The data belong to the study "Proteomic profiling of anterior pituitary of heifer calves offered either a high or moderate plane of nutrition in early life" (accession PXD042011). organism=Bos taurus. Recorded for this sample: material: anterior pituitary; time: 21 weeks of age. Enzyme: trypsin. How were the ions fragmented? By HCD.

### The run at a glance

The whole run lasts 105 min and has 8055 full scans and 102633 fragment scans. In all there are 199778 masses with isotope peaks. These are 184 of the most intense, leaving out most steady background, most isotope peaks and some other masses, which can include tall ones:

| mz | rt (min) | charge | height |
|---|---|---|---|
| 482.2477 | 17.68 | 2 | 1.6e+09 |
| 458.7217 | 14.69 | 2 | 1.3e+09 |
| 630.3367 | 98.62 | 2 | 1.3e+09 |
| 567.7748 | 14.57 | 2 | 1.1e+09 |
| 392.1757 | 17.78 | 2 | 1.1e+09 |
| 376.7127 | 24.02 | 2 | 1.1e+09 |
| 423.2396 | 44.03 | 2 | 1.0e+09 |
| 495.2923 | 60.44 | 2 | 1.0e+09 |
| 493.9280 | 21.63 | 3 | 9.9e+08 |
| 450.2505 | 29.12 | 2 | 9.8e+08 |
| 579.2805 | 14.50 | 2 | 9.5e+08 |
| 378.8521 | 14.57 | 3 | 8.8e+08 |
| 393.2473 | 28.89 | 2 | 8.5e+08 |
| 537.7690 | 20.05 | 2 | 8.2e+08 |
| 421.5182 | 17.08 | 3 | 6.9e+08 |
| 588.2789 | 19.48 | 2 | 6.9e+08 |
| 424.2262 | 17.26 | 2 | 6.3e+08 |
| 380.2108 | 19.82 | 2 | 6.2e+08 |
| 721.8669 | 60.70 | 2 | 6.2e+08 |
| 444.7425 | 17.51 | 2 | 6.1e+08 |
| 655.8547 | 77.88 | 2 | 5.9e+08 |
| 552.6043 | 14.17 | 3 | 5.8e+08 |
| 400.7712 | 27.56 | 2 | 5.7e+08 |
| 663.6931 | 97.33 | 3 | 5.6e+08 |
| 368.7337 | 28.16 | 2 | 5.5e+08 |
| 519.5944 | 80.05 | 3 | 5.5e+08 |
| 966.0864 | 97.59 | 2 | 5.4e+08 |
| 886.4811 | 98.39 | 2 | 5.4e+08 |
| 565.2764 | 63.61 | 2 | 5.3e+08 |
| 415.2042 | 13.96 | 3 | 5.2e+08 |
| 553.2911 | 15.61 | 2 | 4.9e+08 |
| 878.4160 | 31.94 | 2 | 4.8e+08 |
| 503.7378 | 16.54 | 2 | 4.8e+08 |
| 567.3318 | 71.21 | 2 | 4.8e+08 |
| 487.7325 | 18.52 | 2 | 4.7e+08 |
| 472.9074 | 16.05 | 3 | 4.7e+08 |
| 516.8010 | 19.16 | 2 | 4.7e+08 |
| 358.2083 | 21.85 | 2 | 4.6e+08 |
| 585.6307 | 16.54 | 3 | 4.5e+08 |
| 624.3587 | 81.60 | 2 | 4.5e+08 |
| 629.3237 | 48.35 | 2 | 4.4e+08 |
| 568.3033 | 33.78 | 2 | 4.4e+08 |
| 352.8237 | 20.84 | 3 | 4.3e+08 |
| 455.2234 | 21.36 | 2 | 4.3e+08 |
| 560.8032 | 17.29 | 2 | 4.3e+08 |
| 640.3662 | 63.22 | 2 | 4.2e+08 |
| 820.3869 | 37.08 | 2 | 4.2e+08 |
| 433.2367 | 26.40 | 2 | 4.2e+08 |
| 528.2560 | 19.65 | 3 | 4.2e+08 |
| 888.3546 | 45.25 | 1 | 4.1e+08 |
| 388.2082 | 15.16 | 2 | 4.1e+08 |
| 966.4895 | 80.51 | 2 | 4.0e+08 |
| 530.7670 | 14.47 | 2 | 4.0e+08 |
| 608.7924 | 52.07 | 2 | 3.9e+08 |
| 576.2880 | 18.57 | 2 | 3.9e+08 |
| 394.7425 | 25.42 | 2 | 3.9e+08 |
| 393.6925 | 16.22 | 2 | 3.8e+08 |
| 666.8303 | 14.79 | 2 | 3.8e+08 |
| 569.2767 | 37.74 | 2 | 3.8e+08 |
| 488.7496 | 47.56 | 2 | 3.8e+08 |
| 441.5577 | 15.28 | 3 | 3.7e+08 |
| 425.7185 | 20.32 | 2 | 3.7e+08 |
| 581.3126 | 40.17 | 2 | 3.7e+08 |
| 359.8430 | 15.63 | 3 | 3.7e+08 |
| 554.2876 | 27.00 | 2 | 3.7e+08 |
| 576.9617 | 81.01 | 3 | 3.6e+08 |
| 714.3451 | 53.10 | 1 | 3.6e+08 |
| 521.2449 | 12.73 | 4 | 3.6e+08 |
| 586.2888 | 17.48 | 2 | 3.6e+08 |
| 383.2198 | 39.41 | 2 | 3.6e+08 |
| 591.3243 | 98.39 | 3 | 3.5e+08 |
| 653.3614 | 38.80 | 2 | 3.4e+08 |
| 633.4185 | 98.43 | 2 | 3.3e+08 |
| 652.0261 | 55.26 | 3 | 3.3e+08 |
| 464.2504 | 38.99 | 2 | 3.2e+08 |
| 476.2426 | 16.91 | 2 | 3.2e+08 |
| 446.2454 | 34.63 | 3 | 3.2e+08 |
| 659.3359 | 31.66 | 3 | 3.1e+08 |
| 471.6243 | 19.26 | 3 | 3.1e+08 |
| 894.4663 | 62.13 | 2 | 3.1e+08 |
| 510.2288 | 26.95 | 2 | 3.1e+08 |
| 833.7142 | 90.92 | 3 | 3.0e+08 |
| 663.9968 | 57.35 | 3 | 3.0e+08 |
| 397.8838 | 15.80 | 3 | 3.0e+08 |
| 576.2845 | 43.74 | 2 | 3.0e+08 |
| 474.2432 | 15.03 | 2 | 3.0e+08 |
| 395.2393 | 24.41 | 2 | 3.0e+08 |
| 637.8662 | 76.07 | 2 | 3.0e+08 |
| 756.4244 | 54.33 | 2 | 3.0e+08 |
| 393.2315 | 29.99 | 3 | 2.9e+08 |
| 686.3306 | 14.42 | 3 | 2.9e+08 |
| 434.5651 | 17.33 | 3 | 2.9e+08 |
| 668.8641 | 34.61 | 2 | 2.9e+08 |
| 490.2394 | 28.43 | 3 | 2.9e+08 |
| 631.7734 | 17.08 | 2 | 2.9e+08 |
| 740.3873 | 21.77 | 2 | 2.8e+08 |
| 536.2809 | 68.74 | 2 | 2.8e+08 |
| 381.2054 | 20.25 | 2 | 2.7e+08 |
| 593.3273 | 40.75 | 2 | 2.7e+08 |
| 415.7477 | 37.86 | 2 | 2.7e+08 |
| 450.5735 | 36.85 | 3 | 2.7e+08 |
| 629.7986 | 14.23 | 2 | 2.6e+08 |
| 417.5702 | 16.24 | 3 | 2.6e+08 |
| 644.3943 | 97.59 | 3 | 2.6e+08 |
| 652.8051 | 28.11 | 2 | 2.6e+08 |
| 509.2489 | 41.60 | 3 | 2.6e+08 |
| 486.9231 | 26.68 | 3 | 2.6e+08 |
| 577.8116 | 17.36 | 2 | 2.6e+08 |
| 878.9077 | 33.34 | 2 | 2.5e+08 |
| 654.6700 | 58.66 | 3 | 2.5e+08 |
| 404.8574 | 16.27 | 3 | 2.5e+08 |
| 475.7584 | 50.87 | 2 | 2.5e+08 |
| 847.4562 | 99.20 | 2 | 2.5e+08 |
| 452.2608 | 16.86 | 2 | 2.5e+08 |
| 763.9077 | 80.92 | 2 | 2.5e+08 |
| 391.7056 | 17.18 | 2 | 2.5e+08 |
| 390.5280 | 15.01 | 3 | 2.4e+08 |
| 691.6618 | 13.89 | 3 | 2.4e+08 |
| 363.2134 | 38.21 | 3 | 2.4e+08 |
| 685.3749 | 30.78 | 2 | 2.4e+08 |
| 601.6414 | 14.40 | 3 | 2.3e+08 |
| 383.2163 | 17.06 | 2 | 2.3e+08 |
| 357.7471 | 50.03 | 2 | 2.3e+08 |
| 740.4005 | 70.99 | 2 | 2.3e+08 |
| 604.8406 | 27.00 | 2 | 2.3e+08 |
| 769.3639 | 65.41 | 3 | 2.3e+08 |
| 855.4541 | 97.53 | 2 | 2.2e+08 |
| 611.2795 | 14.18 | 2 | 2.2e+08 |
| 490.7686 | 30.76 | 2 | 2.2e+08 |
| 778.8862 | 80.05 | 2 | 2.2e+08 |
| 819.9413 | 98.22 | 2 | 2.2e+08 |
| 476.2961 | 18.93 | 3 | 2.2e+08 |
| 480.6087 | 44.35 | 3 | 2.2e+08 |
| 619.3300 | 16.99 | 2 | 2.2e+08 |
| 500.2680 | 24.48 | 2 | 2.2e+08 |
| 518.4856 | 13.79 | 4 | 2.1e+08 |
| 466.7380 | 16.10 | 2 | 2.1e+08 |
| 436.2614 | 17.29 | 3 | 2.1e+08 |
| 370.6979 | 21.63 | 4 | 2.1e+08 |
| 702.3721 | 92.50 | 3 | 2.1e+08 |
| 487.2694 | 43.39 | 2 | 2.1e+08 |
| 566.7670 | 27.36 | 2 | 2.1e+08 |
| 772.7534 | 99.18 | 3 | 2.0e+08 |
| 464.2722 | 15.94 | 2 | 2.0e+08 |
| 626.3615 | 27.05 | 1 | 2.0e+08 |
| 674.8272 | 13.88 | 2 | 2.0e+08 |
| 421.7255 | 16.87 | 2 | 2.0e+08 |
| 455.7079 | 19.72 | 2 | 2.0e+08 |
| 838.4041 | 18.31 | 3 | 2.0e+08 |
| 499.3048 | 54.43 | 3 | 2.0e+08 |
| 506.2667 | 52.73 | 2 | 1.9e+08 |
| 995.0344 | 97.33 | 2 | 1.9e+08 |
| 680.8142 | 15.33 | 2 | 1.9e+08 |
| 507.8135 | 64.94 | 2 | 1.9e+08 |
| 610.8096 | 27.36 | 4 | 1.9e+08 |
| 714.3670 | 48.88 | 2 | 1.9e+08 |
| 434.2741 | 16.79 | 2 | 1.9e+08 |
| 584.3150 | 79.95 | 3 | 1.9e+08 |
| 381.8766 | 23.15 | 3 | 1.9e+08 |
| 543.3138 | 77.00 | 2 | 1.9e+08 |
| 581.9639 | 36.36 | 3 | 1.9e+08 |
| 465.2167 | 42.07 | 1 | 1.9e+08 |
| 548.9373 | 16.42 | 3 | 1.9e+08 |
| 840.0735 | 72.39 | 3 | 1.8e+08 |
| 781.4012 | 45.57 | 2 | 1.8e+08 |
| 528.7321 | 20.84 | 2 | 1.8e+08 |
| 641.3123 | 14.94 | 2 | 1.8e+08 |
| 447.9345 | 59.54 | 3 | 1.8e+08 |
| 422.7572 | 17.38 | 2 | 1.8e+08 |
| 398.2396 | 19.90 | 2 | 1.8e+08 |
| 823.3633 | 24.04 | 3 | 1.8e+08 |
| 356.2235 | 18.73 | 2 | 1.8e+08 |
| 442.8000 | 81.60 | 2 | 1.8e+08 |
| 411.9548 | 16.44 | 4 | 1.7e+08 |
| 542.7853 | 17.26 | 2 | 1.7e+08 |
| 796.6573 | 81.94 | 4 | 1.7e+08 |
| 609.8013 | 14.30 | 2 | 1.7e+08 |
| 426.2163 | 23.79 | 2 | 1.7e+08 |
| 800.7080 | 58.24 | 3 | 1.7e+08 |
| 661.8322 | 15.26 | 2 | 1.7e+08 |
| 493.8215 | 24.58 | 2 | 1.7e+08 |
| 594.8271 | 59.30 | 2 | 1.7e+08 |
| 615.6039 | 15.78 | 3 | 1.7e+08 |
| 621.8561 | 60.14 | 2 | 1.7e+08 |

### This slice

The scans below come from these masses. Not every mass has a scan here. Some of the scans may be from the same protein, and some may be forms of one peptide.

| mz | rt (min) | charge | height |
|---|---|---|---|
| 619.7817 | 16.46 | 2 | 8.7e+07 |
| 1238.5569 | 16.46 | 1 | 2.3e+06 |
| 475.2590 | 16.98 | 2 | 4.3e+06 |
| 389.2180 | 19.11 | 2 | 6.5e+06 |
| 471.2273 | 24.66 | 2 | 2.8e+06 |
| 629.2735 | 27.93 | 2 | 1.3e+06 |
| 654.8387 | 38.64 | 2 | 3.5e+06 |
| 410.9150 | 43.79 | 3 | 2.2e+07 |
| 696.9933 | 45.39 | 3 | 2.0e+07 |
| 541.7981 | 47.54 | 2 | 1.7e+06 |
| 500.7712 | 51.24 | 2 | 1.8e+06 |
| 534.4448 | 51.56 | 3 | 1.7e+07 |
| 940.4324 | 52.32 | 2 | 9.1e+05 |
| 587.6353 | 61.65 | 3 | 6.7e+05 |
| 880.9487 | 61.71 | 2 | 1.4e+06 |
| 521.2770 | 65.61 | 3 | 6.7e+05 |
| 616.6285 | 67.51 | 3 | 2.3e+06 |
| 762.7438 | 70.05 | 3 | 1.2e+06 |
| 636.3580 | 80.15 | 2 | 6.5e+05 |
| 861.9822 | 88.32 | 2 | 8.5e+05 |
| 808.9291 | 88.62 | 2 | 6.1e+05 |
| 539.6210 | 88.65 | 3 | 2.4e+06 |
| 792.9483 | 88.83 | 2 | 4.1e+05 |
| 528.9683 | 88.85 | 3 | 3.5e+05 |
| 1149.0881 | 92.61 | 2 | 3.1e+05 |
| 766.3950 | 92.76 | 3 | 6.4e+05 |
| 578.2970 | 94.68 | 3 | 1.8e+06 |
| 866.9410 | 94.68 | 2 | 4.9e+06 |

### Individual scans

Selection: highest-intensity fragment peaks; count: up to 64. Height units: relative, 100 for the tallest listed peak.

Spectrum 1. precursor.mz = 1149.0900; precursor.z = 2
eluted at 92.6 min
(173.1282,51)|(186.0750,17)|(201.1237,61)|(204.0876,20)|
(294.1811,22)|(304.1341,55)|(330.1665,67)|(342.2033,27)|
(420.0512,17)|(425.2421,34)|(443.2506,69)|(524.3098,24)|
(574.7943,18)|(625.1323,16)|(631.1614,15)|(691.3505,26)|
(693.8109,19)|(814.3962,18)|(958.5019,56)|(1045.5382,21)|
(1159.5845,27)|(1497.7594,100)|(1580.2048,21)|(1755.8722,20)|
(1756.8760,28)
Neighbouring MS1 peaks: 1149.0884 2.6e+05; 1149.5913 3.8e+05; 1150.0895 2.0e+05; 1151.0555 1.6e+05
Peak assignments: 294.1811 y2; 691.3505 y5; 958.5019 y8; 1045.5382 y9; 1159.5845 y10; 1497.7594 y13; 1755.8722 y15; 201.1237 b2; 330.1665 b3; 443.2506 b4; 425.2421 b4-H2O; 524.3098 b5-H2O; 173.1282 a2; 342.2033 internal VEL; 1756.8760 y15 iso1
Hits:
  TVELVEEPIQNSPGLSFYFK [confident, 99%]

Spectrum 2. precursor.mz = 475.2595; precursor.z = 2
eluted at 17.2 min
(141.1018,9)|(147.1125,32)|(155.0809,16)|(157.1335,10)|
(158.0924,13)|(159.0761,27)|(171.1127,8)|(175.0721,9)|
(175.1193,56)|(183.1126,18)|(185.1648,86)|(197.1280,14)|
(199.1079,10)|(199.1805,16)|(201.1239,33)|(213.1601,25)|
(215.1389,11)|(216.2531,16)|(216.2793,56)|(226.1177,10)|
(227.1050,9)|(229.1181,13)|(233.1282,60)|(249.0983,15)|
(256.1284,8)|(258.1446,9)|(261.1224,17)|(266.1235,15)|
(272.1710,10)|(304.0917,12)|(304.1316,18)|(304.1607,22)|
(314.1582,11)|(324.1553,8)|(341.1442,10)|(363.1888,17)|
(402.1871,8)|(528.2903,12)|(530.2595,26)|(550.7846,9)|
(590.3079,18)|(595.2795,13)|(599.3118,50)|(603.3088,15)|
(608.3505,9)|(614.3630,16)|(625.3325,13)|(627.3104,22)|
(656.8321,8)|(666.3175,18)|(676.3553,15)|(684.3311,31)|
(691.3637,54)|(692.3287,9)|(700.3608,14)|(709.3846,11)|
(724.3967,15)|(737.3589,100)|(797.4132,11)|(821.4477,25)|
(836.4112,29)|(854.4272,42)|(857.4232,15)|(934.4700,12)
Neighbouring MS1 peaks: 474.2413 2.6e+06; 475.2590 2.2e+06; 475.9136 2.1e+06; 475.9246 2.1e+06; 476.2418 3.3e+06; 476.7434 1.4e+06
Peak assignments: 175.1193 y1; 304.1607 y2; 595.2795 y4; 666.3175 y5; 737.3589 y6; 836.4112 y7; 213.1601 b2; 158.0924 y1-NH3; 185.1648 a2
Hits:
  IVAAYQER [confident, 99%]

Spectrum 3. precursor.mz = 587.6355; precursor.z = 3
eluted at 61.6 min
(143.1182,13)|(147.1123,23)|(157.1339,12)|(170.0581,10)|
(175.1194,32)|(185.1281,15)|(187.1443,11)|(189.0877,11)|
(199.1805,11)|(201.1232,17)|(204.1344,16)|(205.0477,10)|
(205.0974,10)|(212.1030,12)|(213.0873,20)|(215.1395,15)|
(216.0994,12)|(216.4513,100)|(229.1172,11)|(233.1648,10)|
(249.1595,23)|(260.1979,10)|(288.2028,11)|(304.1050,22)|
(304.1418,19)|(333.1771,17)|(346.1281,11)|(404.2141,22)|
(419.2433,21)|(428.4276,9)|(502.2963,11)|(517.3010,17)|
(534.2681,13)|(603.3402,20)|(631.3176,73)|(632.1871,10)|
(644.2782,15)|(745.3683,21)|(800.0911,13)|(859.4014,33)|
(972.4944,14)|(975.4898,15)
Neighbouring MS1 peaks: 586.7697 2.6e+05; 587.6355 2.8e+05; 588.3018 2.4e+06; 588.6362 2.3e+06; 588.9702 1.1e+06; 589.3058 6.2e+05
Peak assignments: 147.1123 y1; 204.1344 y2; 333.1771 y3; 404.2141 y4; 517.3010 y5; 975.4898 y9; 216.0994 b2
Hits:
  NTEQSIISEELIAEGK [probable, 90%]
Likely also present: NPEISHLLNNPDIMR, 3+, precursor 588.30. Ions: 175.1194 y1; 212.1030 b2; 419.2433 y3; 534.2681 y4; 745.3683 y6; 972.4944 y8

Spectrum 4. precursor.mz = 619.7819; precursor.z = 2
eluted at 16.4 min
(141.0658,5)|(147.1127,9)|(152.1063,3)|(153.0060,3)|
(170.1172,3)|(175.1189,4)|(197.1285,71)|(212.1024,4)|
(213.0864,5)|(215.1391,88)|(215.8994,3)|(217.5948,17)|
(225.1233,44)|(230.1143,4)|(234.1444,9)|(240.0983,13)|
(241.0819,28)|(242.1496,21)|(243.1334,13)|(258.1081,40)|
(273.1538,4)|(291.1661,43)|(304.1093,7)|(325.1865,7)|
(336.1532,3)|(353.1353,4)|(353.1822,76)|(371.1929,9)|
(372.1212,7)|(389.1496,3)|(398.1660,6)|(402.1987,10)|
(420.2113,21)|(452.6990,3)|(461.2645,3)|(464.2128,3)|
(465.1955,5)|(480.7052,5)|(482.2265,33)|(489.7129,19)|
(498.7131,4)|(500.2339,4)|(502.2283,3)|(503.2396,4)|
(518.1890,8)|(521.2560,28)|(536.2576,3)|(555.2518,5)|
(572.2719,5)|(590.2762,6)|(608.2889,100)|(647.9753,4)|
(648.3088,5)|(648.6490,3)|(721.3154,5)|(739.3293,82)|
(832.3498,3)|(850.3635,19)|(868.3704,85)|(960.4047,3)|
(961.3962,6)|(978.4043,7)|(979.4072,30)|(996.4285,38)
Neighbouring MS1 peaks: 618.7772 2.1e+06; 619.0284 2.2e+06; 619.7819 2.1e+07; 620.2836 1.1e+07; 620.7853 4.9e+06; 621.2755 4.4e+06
Peak assignments: 147.1127 y1; 234.1444 y2; 291.1661 y3; 420.2113 y4; 521.2560 y5; 608.2889 y6; 739.3293 y7; 868.3704 y8; 996.4285 y9; 498.7131 y9++; 243.1334 b2; 371.1929 b3; 500.2339 b4; 273.1538 y3-H2O; 402.1987 y4-H2O; 590.2762 y6-H2O; 721.3154 y7-H2O; 850.3635 y8-H2O; 979.4072 y9-NH3; 489.7129 y9-H2O++; 225.1233 b2-H2O; 353.1822 b3-H2O; 482.2265 b4-H2O; 215.1391 a2; 230.1143 internal QE-CO; 240.0983 internal QE-H2O; 242.1496 internal LQ; 258.1081 internal QE; 389.1496 internal QEM
Hits:
  ELQEMSTEGSK [confident, 99%]

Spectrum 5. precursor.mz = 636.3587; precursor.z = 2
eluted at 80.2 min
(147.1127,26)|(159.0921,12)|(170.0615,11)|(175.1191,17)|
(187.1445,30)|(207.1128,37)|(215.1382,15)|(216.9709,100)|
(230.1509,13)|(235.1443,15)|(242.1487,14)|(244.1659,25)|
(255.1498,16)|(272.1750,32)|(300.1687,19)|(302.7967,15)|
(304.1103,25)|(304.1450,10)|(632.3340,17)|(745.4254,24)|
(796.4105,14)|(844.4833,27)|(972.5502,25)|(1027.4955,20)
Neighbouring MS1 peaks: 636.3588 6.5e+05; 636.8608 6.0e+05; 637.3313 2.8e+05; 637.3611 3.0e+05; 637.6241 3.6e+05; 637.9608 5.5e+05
Peak assignments: 175.1191 y1; 632.3340 y5; 745.4254 y6; 844.4833 y7; 972.5502 y8; 300.1687 b2; 272.1750 a2; 159.0921 immonium W
Hits:
  WLQVLSELQR [confident, 99%]

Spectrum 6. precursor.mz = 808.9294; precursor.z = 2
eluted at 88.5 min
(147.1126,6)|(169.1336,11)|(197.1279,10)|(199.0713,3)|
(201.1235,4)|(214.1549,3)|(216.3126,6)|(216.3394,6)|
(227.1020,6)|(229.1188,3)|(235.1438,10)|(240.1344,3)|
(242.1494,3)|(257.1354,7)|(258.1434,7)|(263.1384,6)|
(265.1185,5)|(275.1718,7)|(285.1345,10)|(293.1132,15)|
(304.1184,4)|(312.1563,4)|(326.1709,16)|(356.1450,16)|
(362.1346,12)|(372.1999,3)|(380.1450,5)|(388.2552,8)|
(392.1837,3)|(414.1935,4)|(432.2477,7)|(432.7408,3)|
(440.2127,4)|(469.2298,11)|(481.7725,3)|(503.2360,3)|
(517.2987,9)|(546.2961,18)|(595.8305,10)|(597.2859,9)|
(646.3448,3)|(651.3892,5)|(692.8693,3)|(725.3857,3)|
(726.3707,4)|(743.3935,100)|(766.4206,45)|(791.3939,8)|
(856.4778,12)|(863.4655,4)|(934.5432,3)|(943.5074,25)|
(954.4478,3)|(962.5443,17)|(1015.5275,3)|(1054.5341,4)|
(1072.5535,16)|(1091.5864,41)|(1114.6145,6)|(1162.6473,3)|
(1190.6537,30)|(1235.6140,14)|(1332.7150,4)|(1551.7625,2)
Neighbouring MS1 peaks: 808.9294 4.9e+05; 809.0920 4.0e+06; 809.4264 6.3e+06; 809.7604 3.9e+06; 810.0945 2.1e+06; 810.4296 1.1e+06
Peak assignments: 147.1126 y1; 791.3939 y7; 1114.6145 y10; 1332.7150 y12; 285.1345 b2; 503.2360 b4; 414.1935 b3-H2O
Hits:
  HFFAPLLPVGFEDK [probable, 90%]
Likely also present: RLGPGGLDPVEVYESLPEELQK, 3+, precursor 809.09. Ions: 275.1718 y2; 388.2552 y3; 517.2987 y4; 646.3448 y5; 651.3892 b7; 743.3935 y6; 766.4206 b8; 856.4778 y7; 943.5074 y8; 962.5443 b10; 1072.5535 y9; 1091.5864 b11; 1190.6537 b12; 1235.6140 y10

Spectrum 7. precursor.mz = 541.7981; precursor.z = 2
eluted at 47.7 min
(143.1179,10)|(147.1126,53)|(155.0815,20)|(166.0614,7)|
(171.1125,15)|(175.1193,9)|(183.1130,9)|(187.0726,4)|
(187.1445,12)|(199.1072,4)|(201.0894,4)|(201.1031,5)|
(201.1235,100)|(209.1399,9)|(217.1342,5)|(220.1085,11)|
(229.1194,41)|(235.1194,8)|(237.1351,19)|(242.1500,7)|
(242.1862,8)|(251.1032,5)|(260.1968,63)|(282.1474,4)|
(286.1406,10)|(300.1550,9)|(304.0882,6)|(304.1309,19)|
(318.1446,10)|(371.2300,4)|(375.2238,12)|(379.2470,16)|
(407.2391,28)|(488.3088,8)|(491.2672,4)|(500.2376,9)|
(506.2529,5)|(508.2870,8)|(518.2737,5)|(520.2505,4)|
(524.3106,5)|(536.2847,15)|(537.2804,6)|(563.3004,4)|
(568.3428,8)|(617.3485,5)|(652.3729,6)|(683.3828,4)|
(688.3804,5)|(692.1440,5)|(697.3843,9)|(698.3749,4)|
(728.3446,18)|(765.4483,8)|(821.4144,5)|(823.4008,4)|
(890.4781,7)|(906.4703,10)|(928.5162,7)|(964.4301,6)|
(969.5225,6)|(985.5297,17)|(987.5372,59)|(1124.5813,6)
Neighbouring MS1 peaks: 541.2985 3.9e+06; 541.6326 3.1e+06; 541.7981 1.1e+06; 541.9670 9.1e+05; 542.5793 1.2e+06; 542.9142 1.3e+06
Peak assignments: 147.1126 y1; 260.1968 y2; 524.3106 y4; 652.3729 y5; 765.4483 y6; 928.5162 y7; 985.5297 y8; 155.0815 b2; 318.1446 b3; 823.4008 b7; 242.1862 y2-H2O
Hits:
  PGYLQTYIK [confident, 99%]

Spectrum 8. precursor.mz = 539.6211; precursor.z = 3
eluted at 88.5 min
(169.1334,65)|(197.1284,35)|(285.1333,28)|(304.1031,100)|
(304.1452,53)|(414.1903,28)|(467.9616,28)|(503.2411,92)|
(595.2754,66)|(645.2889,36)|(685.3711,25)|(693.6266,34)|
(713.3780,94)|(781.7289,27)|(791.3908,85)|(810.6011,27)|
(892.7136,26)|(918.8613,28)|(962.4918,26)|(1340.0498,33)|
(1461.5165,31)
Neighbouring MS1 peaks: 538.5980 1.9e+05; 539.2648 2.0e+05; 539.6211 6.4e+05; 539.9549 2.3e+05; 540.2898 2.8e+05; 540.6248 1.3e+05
Same neutral mass as scan 6, in a different charge state and at about the same time. Shared peaks include scan 6's b2, b4 and y7.
Peak assignments: 595.2754 y5; 791.3908 y7; 285.1333 b2; 503.2411 b4; 713.3780 b6; 414.1903 b3-H2O; 169.1334 internal PV-CO; 197.1284 internal PV; 645.2889 internal PVGFED
Hits:
  HFFAPLLPVGFEDK [probable, 90%]

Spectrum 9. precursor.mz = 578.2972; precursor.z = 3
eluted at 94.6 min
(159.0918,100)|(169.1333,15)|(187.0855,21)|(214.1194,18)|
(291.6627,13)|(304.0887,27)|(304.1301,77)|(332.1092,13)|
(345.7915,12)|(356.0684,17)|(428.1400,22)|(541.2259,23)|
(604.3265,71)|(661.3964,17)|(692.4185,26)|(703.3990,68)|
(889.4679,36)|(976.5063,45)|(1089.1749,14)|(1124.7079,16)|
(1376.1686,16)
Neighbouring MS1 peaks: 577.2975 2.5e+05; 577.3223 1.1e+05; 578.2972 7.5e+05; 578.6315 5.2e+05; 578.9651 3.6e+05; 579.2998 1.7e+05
Peak assignments: 604.3265 y5; 703.3990 y6; 889.4679 y7; 976.5063 y8; 214.1194 b2; 332.1092 internal DDT; 159.0918 immonium W
Hits:
  VNDDTIVSWVNETLK [probable, 90%]

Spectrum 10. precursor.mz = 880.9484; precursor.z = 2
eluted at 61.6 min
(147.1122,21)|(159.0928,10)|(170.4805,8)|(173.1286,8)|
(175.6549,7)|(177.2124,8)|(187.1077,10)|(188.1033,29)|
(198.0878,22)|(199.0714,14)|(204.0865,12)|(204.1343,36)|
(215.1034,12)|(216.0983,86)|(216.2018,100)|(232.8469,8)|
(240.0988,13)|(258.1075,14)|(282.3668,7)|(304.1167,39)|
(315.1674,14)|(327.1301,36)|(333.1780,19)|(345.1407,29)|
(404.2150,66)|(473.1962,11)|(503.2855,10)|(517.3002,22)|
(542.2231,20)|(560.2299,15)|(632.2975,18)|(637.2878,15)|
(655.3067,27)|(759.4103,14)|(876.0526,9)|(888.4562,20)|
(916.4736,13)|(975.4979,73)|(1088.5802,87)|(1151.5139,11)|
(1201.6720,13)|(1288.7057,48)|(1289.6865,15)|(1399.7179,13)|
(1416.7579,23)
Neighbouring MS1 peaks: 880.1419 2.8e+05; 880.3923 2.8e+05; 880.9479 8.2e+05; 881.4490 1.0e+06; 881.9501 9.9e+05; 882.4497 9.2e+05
Same neutral mass as scan 3, in a different charge state and at about the same time. Shared peaks include that scan's b2, y1, y2, y3, y4, y5 and y9.
Peak assignments: 147.1122 y1; 204.1343 y2; 333.1780 y3; 404.2150 y4; 517.3002 y5; 759.4103 y7; 888.4562 y8; 975.4979 y9; 1088.5802 y10; 1201.6720 y11; 1288.7057 y12; 1416.7579 y13; 216.0983 b2; 345.1407 b3; 473.1962 b4; 560.2299 b5; 187.1077 y2-NH3; 315.1674 y3-H2O; 1399.7179 y13-NH3; 198.0878 b2-H2O; 199.0714 b2-NH3; 327.1301 b3-H2O; 542.2231 b5-H2O; 655.3067 b6-H2O; 188.1033 a2; 240.0988 internal EQ-H2O; 258.1075 internal EQ
Hits:
  NTEQSIISEELIAEGK [confident, 99%]

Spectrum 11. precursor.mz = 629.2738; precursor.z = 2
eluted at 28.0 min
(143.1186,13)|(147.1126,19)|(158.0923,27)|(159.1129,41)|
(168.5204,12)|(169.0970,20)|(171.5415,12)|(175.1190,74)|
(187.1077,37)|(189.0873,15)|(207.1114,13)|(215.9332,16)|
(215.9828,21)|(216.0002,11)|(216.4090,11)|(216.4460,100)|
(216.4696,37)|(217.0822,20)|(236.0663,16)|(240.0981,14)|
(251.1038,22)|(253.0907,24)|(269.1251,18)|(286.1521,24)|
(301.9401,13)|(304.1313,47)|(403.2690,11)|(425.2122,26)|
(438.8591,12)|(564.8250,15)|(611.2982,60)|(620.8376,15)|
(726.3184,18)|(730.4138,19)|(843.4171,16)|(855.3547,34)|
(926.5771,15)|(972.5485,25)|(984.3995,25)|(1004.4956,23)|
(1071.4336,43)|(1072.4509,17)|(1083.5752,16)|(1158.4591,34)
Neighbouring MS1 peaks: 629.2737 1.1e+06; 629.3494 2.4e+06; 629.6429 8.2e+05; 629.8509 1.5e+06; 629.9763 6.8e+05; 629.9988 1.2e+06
Peak assignments: 175.1190 y1; 425.2122 y3; 611.2982 y4; 726.3184 y5; 855.3547 y6; 984.3995 y7; 1071.4336 y8; 1158.4591 y9; 187.1077 b2; 158.0923 y1-NH3; 169.0970 b2-H2O; 159.1129 a2
Hits:
  VSSEEDWSYR [confident, 99%]

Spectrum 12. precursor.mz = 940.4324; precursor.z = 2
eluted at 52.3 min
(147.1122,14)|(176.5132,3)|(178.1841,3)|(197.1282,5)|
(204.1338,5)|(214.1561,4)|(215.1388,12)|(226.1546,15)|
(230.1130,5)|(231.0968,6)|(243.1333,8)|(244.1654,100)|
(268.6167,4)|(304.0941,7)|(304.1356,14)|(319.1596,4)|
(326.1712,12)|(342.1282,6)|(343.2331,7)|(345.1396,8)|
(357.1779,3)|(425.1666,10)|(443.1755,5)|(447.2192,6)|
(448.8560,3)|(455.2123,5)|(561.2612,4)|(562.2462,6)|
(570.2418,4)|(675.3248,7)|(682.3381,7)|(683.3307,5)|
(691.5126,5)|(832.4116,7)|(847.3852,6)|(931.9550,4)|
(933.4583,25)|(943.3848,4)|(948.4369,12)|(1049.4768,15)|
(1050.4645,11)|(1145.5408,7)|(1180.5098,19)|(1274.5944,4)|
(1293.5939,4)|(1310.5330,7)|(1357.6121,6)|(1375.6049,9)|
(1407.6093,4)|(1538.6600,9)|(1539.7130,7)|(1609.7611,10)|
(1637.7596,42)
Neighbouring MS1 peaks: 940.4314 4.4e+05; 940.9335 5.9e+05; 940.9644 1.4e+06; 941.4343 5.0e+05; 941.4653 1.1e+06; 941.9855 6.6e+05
Peak assignments: 147.1122 y1; 204.1338 y2; 319.1596 y3; 447.2192 y4; 562.2462 y5; 675.3248 y6; 847.3852 y8; 948.4369 y9; 1049.4768 y10; 1180.5098 y11; 1293.5939 y12; 243.1333 b2; 326.1712 b3-H2O; 455.2123 b4-H2O; 570.2418 b5-NH3; 682.3381 b6-H2O; 683.3307 b6-NH3; 215.1388 a2; 345.1396 internal TEN; 357.1779 internal ENL
Hits:
  EITENLMTTGDLDQDGK [confident, 99%]

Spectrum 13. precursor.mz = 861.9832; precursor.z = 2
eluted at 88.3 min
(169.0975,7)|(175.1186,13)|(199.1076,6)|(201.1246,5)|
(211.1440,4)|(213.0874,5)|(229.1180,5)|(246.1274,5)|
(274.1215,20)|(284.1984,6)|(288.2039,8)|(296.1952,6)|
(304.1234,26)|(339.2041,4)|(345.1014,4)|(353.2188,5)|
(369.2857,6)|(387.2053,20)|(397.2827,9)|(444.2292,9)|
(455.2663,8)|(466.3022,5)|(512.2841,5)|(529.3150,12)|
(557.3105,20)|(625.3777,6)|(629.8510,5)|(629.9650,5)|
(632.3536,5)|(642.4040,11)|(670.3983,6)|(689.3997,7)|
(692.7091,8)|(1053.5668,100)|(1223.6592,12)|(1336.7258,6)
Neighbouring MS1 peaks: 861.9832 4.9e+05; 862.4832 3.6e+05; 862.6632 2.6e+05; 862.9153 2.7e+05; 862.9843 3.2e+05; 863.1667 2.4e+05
Peak assignments: 175.1186 y1; 1053.5668 y11; 274.1215 b2; 387.2053 b3; 557.3105 b5; 670.3983 b6; 246.1274 a2; 529.3150 a5; 642.4040 a6; 169.0975 internal AP; 199.1076 internal PT; 211.1440 internal IP; 284.1984 internal LLG; 397.2827 internal LLGI; 444.2292 internal C[+57.0215]LLG
Hits:
  LC[+57.0215]LLGIPTPGSGLTAPR [probable, 90%]

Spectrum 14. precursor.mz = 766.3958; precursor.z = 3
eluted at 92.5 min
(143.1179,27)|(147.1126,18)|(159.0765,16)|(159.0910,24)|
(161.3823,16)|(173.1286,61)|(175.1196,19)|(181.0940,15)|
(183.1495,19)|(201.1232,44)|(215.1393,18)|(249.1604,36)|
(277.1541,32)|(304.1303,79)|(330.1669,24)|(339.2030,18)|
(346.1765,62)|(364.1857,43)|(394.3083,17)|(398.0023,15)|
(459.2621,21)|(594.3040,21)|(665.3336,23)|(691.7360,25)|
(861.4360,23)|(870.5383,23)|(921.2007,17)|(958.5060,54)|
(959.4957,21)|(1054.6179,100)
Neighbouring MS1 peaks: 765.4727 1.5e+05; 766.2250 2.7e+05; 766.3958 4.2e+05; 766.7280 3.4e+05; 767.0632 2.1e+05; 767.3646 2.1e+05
The same neutral mass as scan 1, in a different charge state and at about the same time. Recurring here: that scan's b2, b3 and y8.
Peak assignments: 147.1126 y1; 346.1765 y5++; 958.5060 y8; 201.1232 b2; 330.1669 b3; 277.1541 y2-NH3; 173.1286 a2; 339.2030 internal PIQ; 665.3336 internal PGLSFY
Hits:
  TVELVEEPIQNSPGLSFYFK [probable, 90%]

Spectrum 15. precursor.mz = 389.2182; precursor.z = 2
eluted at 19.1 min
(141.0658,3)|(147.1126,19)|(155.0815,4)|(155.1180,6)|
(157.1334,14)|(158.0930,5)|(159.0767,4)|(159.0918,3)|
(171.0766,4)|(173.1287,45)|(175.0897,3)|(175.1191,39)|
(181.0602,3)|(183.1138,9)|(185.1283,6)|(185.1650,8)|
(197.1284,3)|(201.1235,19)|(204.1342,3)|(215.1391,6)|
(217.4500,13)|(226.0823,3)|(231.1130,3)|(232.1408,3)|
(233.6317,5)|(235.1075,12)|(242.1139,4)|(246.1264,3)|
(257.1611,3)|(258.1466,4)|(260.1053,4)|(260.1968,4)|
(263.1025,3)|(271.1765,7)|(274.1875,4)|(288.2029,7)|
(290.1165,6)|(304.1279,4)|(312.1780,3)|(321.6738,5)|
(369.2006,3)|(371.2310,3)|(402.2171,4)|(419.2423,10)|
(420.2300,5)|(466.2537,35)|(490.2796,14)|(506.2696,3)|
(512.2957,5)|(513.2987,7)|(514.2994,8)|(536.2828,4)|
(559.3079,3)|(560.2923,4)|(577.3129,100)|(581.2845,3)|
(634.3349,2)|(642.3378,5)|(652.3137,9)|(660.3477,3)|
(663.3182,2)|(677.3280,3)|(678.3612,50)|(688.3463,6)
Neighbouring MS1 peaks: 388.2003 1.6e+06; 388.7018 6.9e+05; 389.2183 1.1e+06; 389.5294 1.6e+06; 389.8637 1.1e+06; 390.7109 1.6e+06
Peak assignments: 175.1191 y1; 288.2029 y2; 419.2423 y3; 490.2796 y4; 577.3129 y5; 678.3612 y6; 201.1235 b2; 158.0930 y1-NH3; 271.1765 y2-NH3; 402.2171 y3-NH3; 559.3079 y5-H2O; 660.3477 y6-H2O; 183.1138 b2-H2O; 173.1287 a2; 141.0658 internal SA-H2O; 159.0767 internal SA; 290.1165 internal SAM
Hits:
  VTSAMLR [confident, 99%]
Likely also present: AGMAAIADPHGR, 3+, precursor 389.53. Ions: 232.1408 y2; 260.1053 b3; 369.2006 y3; 466.2537 y4; 652.3137 y6

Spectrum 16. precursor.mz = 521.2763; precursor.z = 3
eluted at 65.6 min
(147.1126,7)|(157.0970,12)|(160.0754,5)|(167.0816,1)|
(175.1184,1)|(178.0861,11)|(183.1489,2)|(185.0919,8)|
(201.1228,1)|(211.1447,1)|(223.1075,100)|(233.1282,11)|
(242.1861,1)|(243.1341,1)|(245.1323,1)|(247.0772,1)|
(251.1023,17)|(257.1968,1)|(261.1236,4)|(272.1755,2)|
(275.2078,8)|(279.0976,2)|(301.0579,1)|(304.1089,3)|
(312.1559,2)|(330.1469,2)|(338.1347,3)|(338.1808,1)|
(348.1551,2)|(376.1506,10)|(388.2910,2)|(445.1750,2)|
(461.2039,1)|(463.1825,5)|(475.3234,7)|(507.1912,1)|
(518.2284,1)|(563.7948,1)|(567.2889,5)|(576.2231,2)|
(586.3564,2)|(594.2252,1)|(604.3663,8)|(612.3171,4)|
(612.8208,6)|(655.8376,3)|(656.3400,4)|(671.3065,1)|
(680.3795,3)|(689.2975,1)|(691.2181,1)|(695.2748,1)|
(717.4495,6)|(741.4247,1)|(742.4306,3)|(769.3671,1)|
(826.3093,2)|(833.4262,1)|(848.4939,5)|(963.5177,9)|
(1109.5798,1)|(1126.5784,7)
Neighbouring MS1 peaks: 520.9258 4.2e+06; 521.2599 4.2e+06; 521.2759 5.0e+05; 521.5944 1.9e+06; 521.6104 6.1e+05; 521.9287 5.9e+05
Peak assignments: 175.1184 y1; 567.2889 y4; 680.3795 y5; 201.1228 b2; 338.1808 b3; 769.3671 b7; 612.8208 b11++
Hits:
  TVHSLAC[+57.0215]LLTQYR [probable, 90%]
Likely also present: SYSPYDMLESIKK, 3+, precursor 520.93. Ions: 147.1126 y1; 251.1023 b2; 275.2078 y2; 338.1347 b3; 388.2910 y3; 475.3234 y4; 604.3663 y5; 717.4495 y6; 848.4939 y7; 963.5177 y8; 1126.5784 y9

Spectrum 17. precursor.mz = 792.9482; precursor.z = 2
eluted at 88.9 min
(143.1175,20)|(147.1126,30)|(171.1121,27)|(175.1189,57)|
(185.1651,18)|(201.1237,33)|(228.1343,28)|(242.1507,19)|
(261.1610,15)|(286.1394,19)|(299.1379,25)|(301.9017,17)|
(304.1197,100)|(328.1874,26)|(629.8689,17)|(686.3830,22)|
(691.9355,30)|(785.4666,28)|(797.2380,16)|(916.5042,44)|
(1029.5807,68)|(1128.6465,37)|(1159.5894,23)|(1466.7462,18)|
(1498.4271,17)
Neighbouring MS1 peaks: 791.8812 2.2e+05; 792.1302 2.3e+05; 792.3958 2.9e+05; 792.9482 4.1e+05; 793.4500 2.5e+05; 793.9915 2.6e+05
Peak assignments: 175.1189 y1; 686.3830 y6; 785.4666 y7; 916.5042 y8; 1029.5807 y9; 1128.6465 y10; 242.1507 internal VAA
Hits:
  QSVAAVLMVAQLAQR [probable, 90%]

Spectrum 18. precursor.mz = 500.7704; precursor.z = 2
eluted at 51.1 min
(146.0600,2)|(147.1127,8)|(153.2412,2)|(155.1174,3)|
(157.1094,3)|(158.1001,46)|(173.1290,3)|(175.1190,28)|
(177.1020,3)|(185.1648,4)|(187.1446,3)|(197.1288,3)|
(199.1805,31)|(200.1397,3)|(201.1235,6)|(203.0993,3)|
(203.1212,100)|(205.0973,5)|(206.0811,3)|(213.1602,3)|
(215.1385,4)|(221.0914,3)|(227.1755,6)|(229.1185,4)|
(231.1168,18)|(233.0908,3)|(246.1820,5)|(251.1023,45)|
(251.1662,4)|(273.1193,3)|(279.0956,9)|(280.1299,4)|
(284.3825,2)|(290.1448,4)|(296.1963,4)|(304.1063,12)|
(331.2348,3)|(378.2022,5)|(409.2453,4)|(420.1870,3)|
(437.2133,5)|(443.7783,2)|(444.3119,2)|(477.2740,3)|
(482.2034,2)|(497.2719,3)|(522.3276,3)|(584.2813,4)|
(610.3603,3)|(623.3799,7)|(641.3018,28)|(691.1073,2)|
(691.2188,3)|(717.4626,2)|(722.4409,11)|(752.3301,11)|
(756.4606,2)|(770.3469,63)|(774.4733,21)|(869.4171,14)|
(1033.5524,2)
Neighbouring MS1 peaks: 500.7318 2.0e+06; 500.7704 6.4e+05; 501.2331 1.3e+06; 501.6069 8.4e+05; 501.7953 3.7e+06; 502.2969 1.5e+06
Peak assignments: 147.1127 y1; 246.1820 y2; 409.2453 y3; 522.3276 y4; 623.3799 y5; 722.4409 y6; 279.0956 b2; 251.1023 a2
Hits:
  DYVTLYVK [confident, 98%]

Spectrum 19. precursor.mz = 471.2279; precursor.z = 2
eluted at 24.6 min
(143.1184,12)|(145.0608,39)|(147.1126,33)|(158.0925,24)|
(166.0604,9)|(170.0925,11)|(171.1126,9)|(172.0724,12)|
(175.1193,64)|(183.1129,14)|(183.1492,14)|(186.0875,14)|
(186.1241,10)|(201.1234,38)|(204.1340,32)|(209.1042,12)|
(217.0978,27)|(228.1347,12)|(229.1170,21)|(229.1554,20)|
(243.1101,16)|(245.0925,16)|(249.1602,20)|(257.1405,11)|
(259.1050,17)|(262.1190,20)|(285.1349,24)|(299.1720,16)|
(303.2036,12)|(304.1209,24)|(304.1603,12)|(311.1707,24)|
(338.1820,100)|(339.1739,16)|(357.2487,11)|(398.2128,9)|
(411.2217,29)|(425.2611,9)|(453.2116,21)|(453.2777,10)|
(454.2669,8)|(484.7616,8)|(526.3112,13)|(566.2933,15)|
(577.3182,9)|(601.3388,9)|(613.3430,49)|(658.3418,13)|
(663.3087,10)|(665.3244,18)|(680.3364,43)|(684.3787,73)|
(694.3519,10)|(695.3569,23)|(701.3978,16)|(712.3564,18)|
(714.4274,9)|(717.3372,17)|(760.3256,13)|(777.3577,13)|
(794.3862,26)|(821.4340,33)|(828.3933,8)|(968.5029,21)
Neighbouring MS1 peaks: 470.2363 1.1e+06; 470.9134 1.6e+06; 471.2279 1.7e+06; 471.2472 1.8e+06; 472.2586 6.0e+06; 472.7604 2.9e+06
Peak assignments: 175.1193 y1; 338.1820 y2; 453.2116 y3; 566.2933 y4; 680.3364 y5; 794.3862 y6; 262.1190 b2; 158.0925 y1-NH3; 663.3087 y5-NH3; 777.3577 y6-NH3; 245.0925 b2-NH3
Hits:
  FNNLDYR [confident, 99%]
Likely also present: SGNALFHASTLHR, 3+, precursor 470.91. Ions: 145.0608 b2; 259.1050 b3; 425.2611 y3; 526.3112 y4; 613.3430 y5; 684.3787 y6; 821.4340 y7; 968.5029 y8

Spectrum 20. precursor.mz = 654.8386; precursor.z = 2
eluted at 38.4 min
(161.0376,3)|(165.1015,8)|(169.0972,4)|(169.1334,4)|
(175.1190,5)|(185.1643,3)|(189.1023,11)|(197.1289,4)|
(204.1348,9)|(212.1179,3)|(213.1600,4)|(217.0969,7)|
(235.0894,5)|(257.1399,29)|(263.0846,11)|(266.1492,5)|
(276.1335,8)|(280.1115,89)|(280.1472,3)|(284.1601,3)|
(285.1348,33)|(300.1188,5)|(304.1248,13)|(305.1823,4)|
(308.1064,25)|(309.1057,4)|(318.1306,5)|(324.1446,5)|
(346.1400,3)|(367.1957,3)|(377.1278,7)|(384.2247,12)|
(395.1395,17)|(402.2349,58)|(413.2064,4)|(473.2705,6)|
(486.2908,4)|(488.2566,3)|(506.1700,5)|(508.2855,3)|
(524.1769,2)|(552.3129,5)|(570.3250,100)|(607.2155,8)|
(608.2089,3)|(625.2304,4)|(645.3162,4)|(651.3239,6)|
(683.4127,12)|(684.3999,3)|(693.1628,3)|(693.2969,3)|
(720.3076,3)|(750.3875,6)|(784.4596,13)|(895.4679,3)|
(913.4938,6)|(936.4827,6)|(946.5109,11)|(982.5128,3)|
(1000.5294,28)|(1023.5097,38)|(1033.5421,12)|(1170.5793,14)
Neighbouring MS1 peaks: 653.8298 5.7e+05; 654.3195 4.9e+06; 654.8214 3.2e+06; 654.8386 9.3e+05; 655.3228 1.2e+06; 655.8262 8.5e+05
Peak assignments: 175.1190 y1; 488.2566 y4; 651.3239 y5; 750.3875 y6; 946.5109 y8; 1033.5421 y9; 276.1335 b2; 346.1400 b3-NH3
Hits:
  FQSPVVYANQR [probable, 90%]

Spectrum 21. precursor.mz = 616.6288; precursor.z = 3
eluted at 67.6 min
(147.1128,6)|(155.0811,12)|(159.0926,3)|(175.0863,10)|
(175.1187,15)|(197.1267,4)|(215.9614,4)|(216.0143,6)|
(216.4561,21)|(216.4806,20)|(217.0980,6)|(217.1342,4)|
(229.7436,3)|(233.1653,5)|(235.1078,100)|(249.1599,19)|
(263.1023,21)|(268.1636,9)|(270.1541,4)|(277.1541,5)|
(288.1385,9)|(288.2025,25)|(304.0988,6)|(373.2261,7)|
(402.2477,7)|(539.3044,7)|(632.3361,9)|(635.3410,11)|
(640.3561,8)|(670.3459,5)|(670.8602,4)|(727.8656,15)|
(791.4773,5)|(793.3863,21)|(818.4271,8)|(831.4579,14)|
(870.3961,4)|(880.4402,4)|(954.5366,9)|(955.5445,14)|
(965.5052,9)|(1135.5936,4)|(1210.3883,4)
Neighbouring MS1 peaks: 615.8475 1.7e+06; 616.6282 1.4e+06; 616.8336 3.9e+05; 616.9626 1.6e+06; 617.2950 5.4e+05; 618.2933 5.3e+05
Peak assignments: 175.1187 y1; 402.2477 y3; 539.3044 y4; 270.1541 y4++; 640.3561 y5; 670.3459 y11++; 727.8656 y12++; 793.3863 y13++; 263.1023 b2; 1135.5936 y9-H2O; 235.1078 a2
Hits:
  DFMDSVREEVTHQVR [confident, 99%]

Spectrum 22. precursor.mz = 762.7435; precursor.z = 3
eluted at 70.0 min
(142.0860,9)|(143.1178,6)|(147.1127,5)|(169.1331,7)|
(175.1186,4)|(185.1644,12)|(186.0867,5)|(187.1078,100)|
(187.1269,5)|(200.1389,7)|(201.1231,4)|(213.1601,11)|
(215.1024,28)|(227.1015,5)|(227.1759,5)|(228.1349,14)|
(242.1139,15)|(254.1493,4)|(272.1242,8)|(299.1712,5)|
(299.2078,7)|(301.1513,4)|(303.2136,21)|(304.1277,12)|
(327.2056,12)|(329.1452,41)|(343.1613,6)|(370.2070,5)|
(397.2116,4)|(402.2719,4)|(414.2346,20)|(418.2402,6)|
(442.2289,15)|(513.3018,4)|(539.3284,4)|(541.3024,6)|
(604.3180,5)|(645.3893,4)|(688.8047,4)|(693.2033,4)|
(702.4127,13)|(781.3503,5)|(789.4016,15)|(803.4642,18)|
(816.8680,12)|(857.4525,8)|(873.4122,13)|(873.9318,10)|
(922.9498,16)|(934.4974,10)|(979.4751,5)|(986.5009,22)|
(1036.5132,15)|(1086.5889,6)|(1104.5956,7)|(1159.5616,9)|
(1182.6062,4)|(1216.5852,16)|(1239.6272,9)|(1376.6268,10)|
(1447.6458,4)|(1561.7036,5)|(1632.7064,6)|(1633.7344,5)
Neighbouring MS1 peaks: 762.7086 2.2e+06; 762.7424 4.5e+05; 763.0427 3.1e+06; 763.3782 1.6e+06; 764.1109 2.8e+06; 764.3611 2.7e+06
Peak assignments: 147.1127 y1; 402.2719 y4; 645.3893 y7; 702.4127 y8; 803.4642 y9; 934.4974 y10; 1104.5956 y12; 213.1601 b2; 857.4525 b7; 986.5009 b8; 1182.6062 b10; 1239.6272 b11; 1086.5889 y12-H2O; 185.1644 a2
Hits:
  VIMREEVEPVGLMTGSGVVGVK [confident, 99%]
Likely also present: DVGGIVLANAC[+57.0215]GPC[+57.0215]IGQWDRK, 3+, precursor 762.71. Ions: 215.1024 b2; 272.1242 b3; 303.2136 y2; 329.1452 b4; 418.2402 y3; 442.2289 b5; 604.3180 y4; 789.4016 y6; 1159.5616 y9; 1216.5852 y10; 1447.6458 y12; 1561.7036 y13

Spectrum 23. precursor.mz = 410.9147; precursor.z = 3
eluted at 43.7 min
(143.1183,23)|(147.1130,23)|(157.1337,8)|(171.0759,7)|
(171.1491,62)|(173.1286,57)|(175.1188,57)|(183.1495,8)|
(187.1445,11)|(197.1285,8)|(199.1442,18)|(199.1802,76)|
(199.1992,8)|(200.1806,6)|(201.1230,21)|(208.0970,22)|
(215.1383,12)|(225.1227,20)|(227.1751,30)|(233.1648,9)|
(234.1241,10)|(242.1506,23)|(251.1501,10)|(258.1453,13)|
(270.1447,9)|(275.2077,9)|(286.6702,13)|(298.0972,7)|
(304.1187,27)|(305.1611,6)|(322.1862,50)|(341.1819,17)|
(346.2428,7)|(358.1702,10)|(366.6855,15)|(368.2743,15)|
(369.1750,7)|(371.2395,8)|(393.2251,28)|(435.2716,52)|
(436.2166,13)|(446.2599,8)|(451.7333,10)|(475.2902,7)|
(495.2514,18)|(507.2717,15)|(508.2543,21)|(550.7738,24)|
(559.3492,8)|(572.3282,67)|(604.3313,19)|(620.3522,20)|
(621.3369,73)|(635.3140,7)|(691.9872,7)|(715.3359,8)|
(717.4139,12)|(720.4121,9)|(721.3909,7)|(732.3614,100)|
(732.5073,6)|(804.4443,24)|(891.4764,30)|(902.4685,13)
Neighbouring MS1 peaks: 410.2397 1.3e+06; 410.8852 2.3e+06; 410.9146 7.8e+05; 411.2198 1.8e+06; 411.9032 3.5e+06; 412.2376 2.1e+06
Peak assignments: 147.1130 y1; 275.2077 y2; 346.2428 y3; 475.2902 y4; 604.3313 y5; 717.4139 y6; 804.4443 y7; 891.4764 y8; 227.1751 b2; 199.1802 a2
Hits:
  LLLSSLEEAKK [confident, 99%]

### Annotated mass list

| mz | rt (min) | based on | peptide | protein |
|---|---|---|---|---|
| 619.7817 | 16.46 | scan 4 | ELQEMSTEGSK | CLU |
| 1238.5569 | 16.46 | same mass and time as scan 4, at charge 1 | ELQEMSTEGSK | CLU |
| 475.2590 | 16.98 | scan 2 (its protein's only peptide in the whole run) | IVAAYQER | TMEM231 (rests on one peptide) |
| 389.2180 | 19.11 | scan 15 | VTSAMLR | MANBA |
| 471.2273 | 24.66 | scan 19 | FNNLDYR | MANBA |
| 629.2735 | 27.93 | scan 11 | VSSEEDWSYR | MANBA |
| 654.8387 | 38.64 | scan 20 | FQSPVVYANQR | MANBA |
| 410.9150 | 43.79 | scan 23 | LLLSSLEEAKK | CLU |
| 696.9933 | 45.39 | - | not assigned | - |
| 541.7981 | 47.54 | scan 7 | PGYLQTYIK | MANBA |
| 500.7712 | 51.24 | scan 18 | DYVTLYVK | MANBA |
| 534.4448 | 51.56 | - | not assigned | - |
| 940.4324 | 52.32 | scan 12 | EITENLMTTGDLDQDGK | LCP1 |
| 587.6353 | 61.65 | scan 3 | NTEQSIISEELIAEGK | NUDT5 |
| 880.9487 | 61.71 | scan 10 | NTEQSIISEELIAEGK | NUDT5 |
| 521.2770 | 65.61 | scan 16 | TVHSLAC[+57.0215]LLTQYR | CAD |
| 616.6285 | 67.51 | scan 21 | DFMDSVREEVTHQVR | MANBA |
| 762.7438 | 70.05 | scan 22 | VIMREEVEPVGLMTGSGVVGVK | CAD |
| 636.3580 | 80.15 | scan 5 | WLQVLSELQR | CDC42BPG |
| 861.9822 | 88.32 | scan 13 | LC[+57.0215]LLGIPTPGSGLTAPR | CAD |
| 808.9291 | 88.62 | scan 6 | HFFAPLLPVGFEDK | MANBA |
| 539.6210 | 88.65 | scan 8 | HFFAPLLPVGFEDK | MANBA |
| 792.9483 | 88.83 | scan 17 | QSVAAVLMVAQLAQR | CAD |
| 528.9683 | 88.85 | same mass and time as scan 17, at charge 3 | QSVAAVLMVAQLAQR | CAD |
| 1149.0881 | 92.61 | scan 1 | TVELVEEPIQNSPGLSFYFK | MANBA |
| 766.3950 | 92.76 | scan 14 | TVELVEEPIQNSPGLSFYFK | MANBA |
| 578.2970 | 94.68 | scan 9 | VNDDTIVSWVNETLK | LCP1 |
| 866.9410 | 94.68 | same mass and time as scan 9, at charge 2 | VNDDTIVSWVNETLK | LCP1 |

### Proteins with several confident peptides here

- Scans 1, 6, 7, 8, 11, 14, 15, 18, 19, 20 and 21: 9 peptides of Beta-mannosidase (MANBA, Q29444). These scans cover residues 65-71, 144-154, 325-344, 367-373, 427-441, 471-487, 569-578 and 686-699 of its 879 residues.
- Scans 4 and 23: 2 peptides of Clusterin (CLU, P17697). These scans cover residues 24-34 and 63-73 of its 439 residues.
- Scans 9 and 12: 2 peptides of Lymphocyte cytosolic protein 1 (LCP1, A0A3Q1LSN0). These scans cover residues 52-68 and 525-539 of its 636 residues.
- Scans 13, 16, 17 and 22: 4 peptides of Multifunctional protein CAD (CAD, A0AAA9SJJ8). These scans cover residues 384-400, 1247-1268, 1600-1614 and 2109-2121 of its 2248 residues.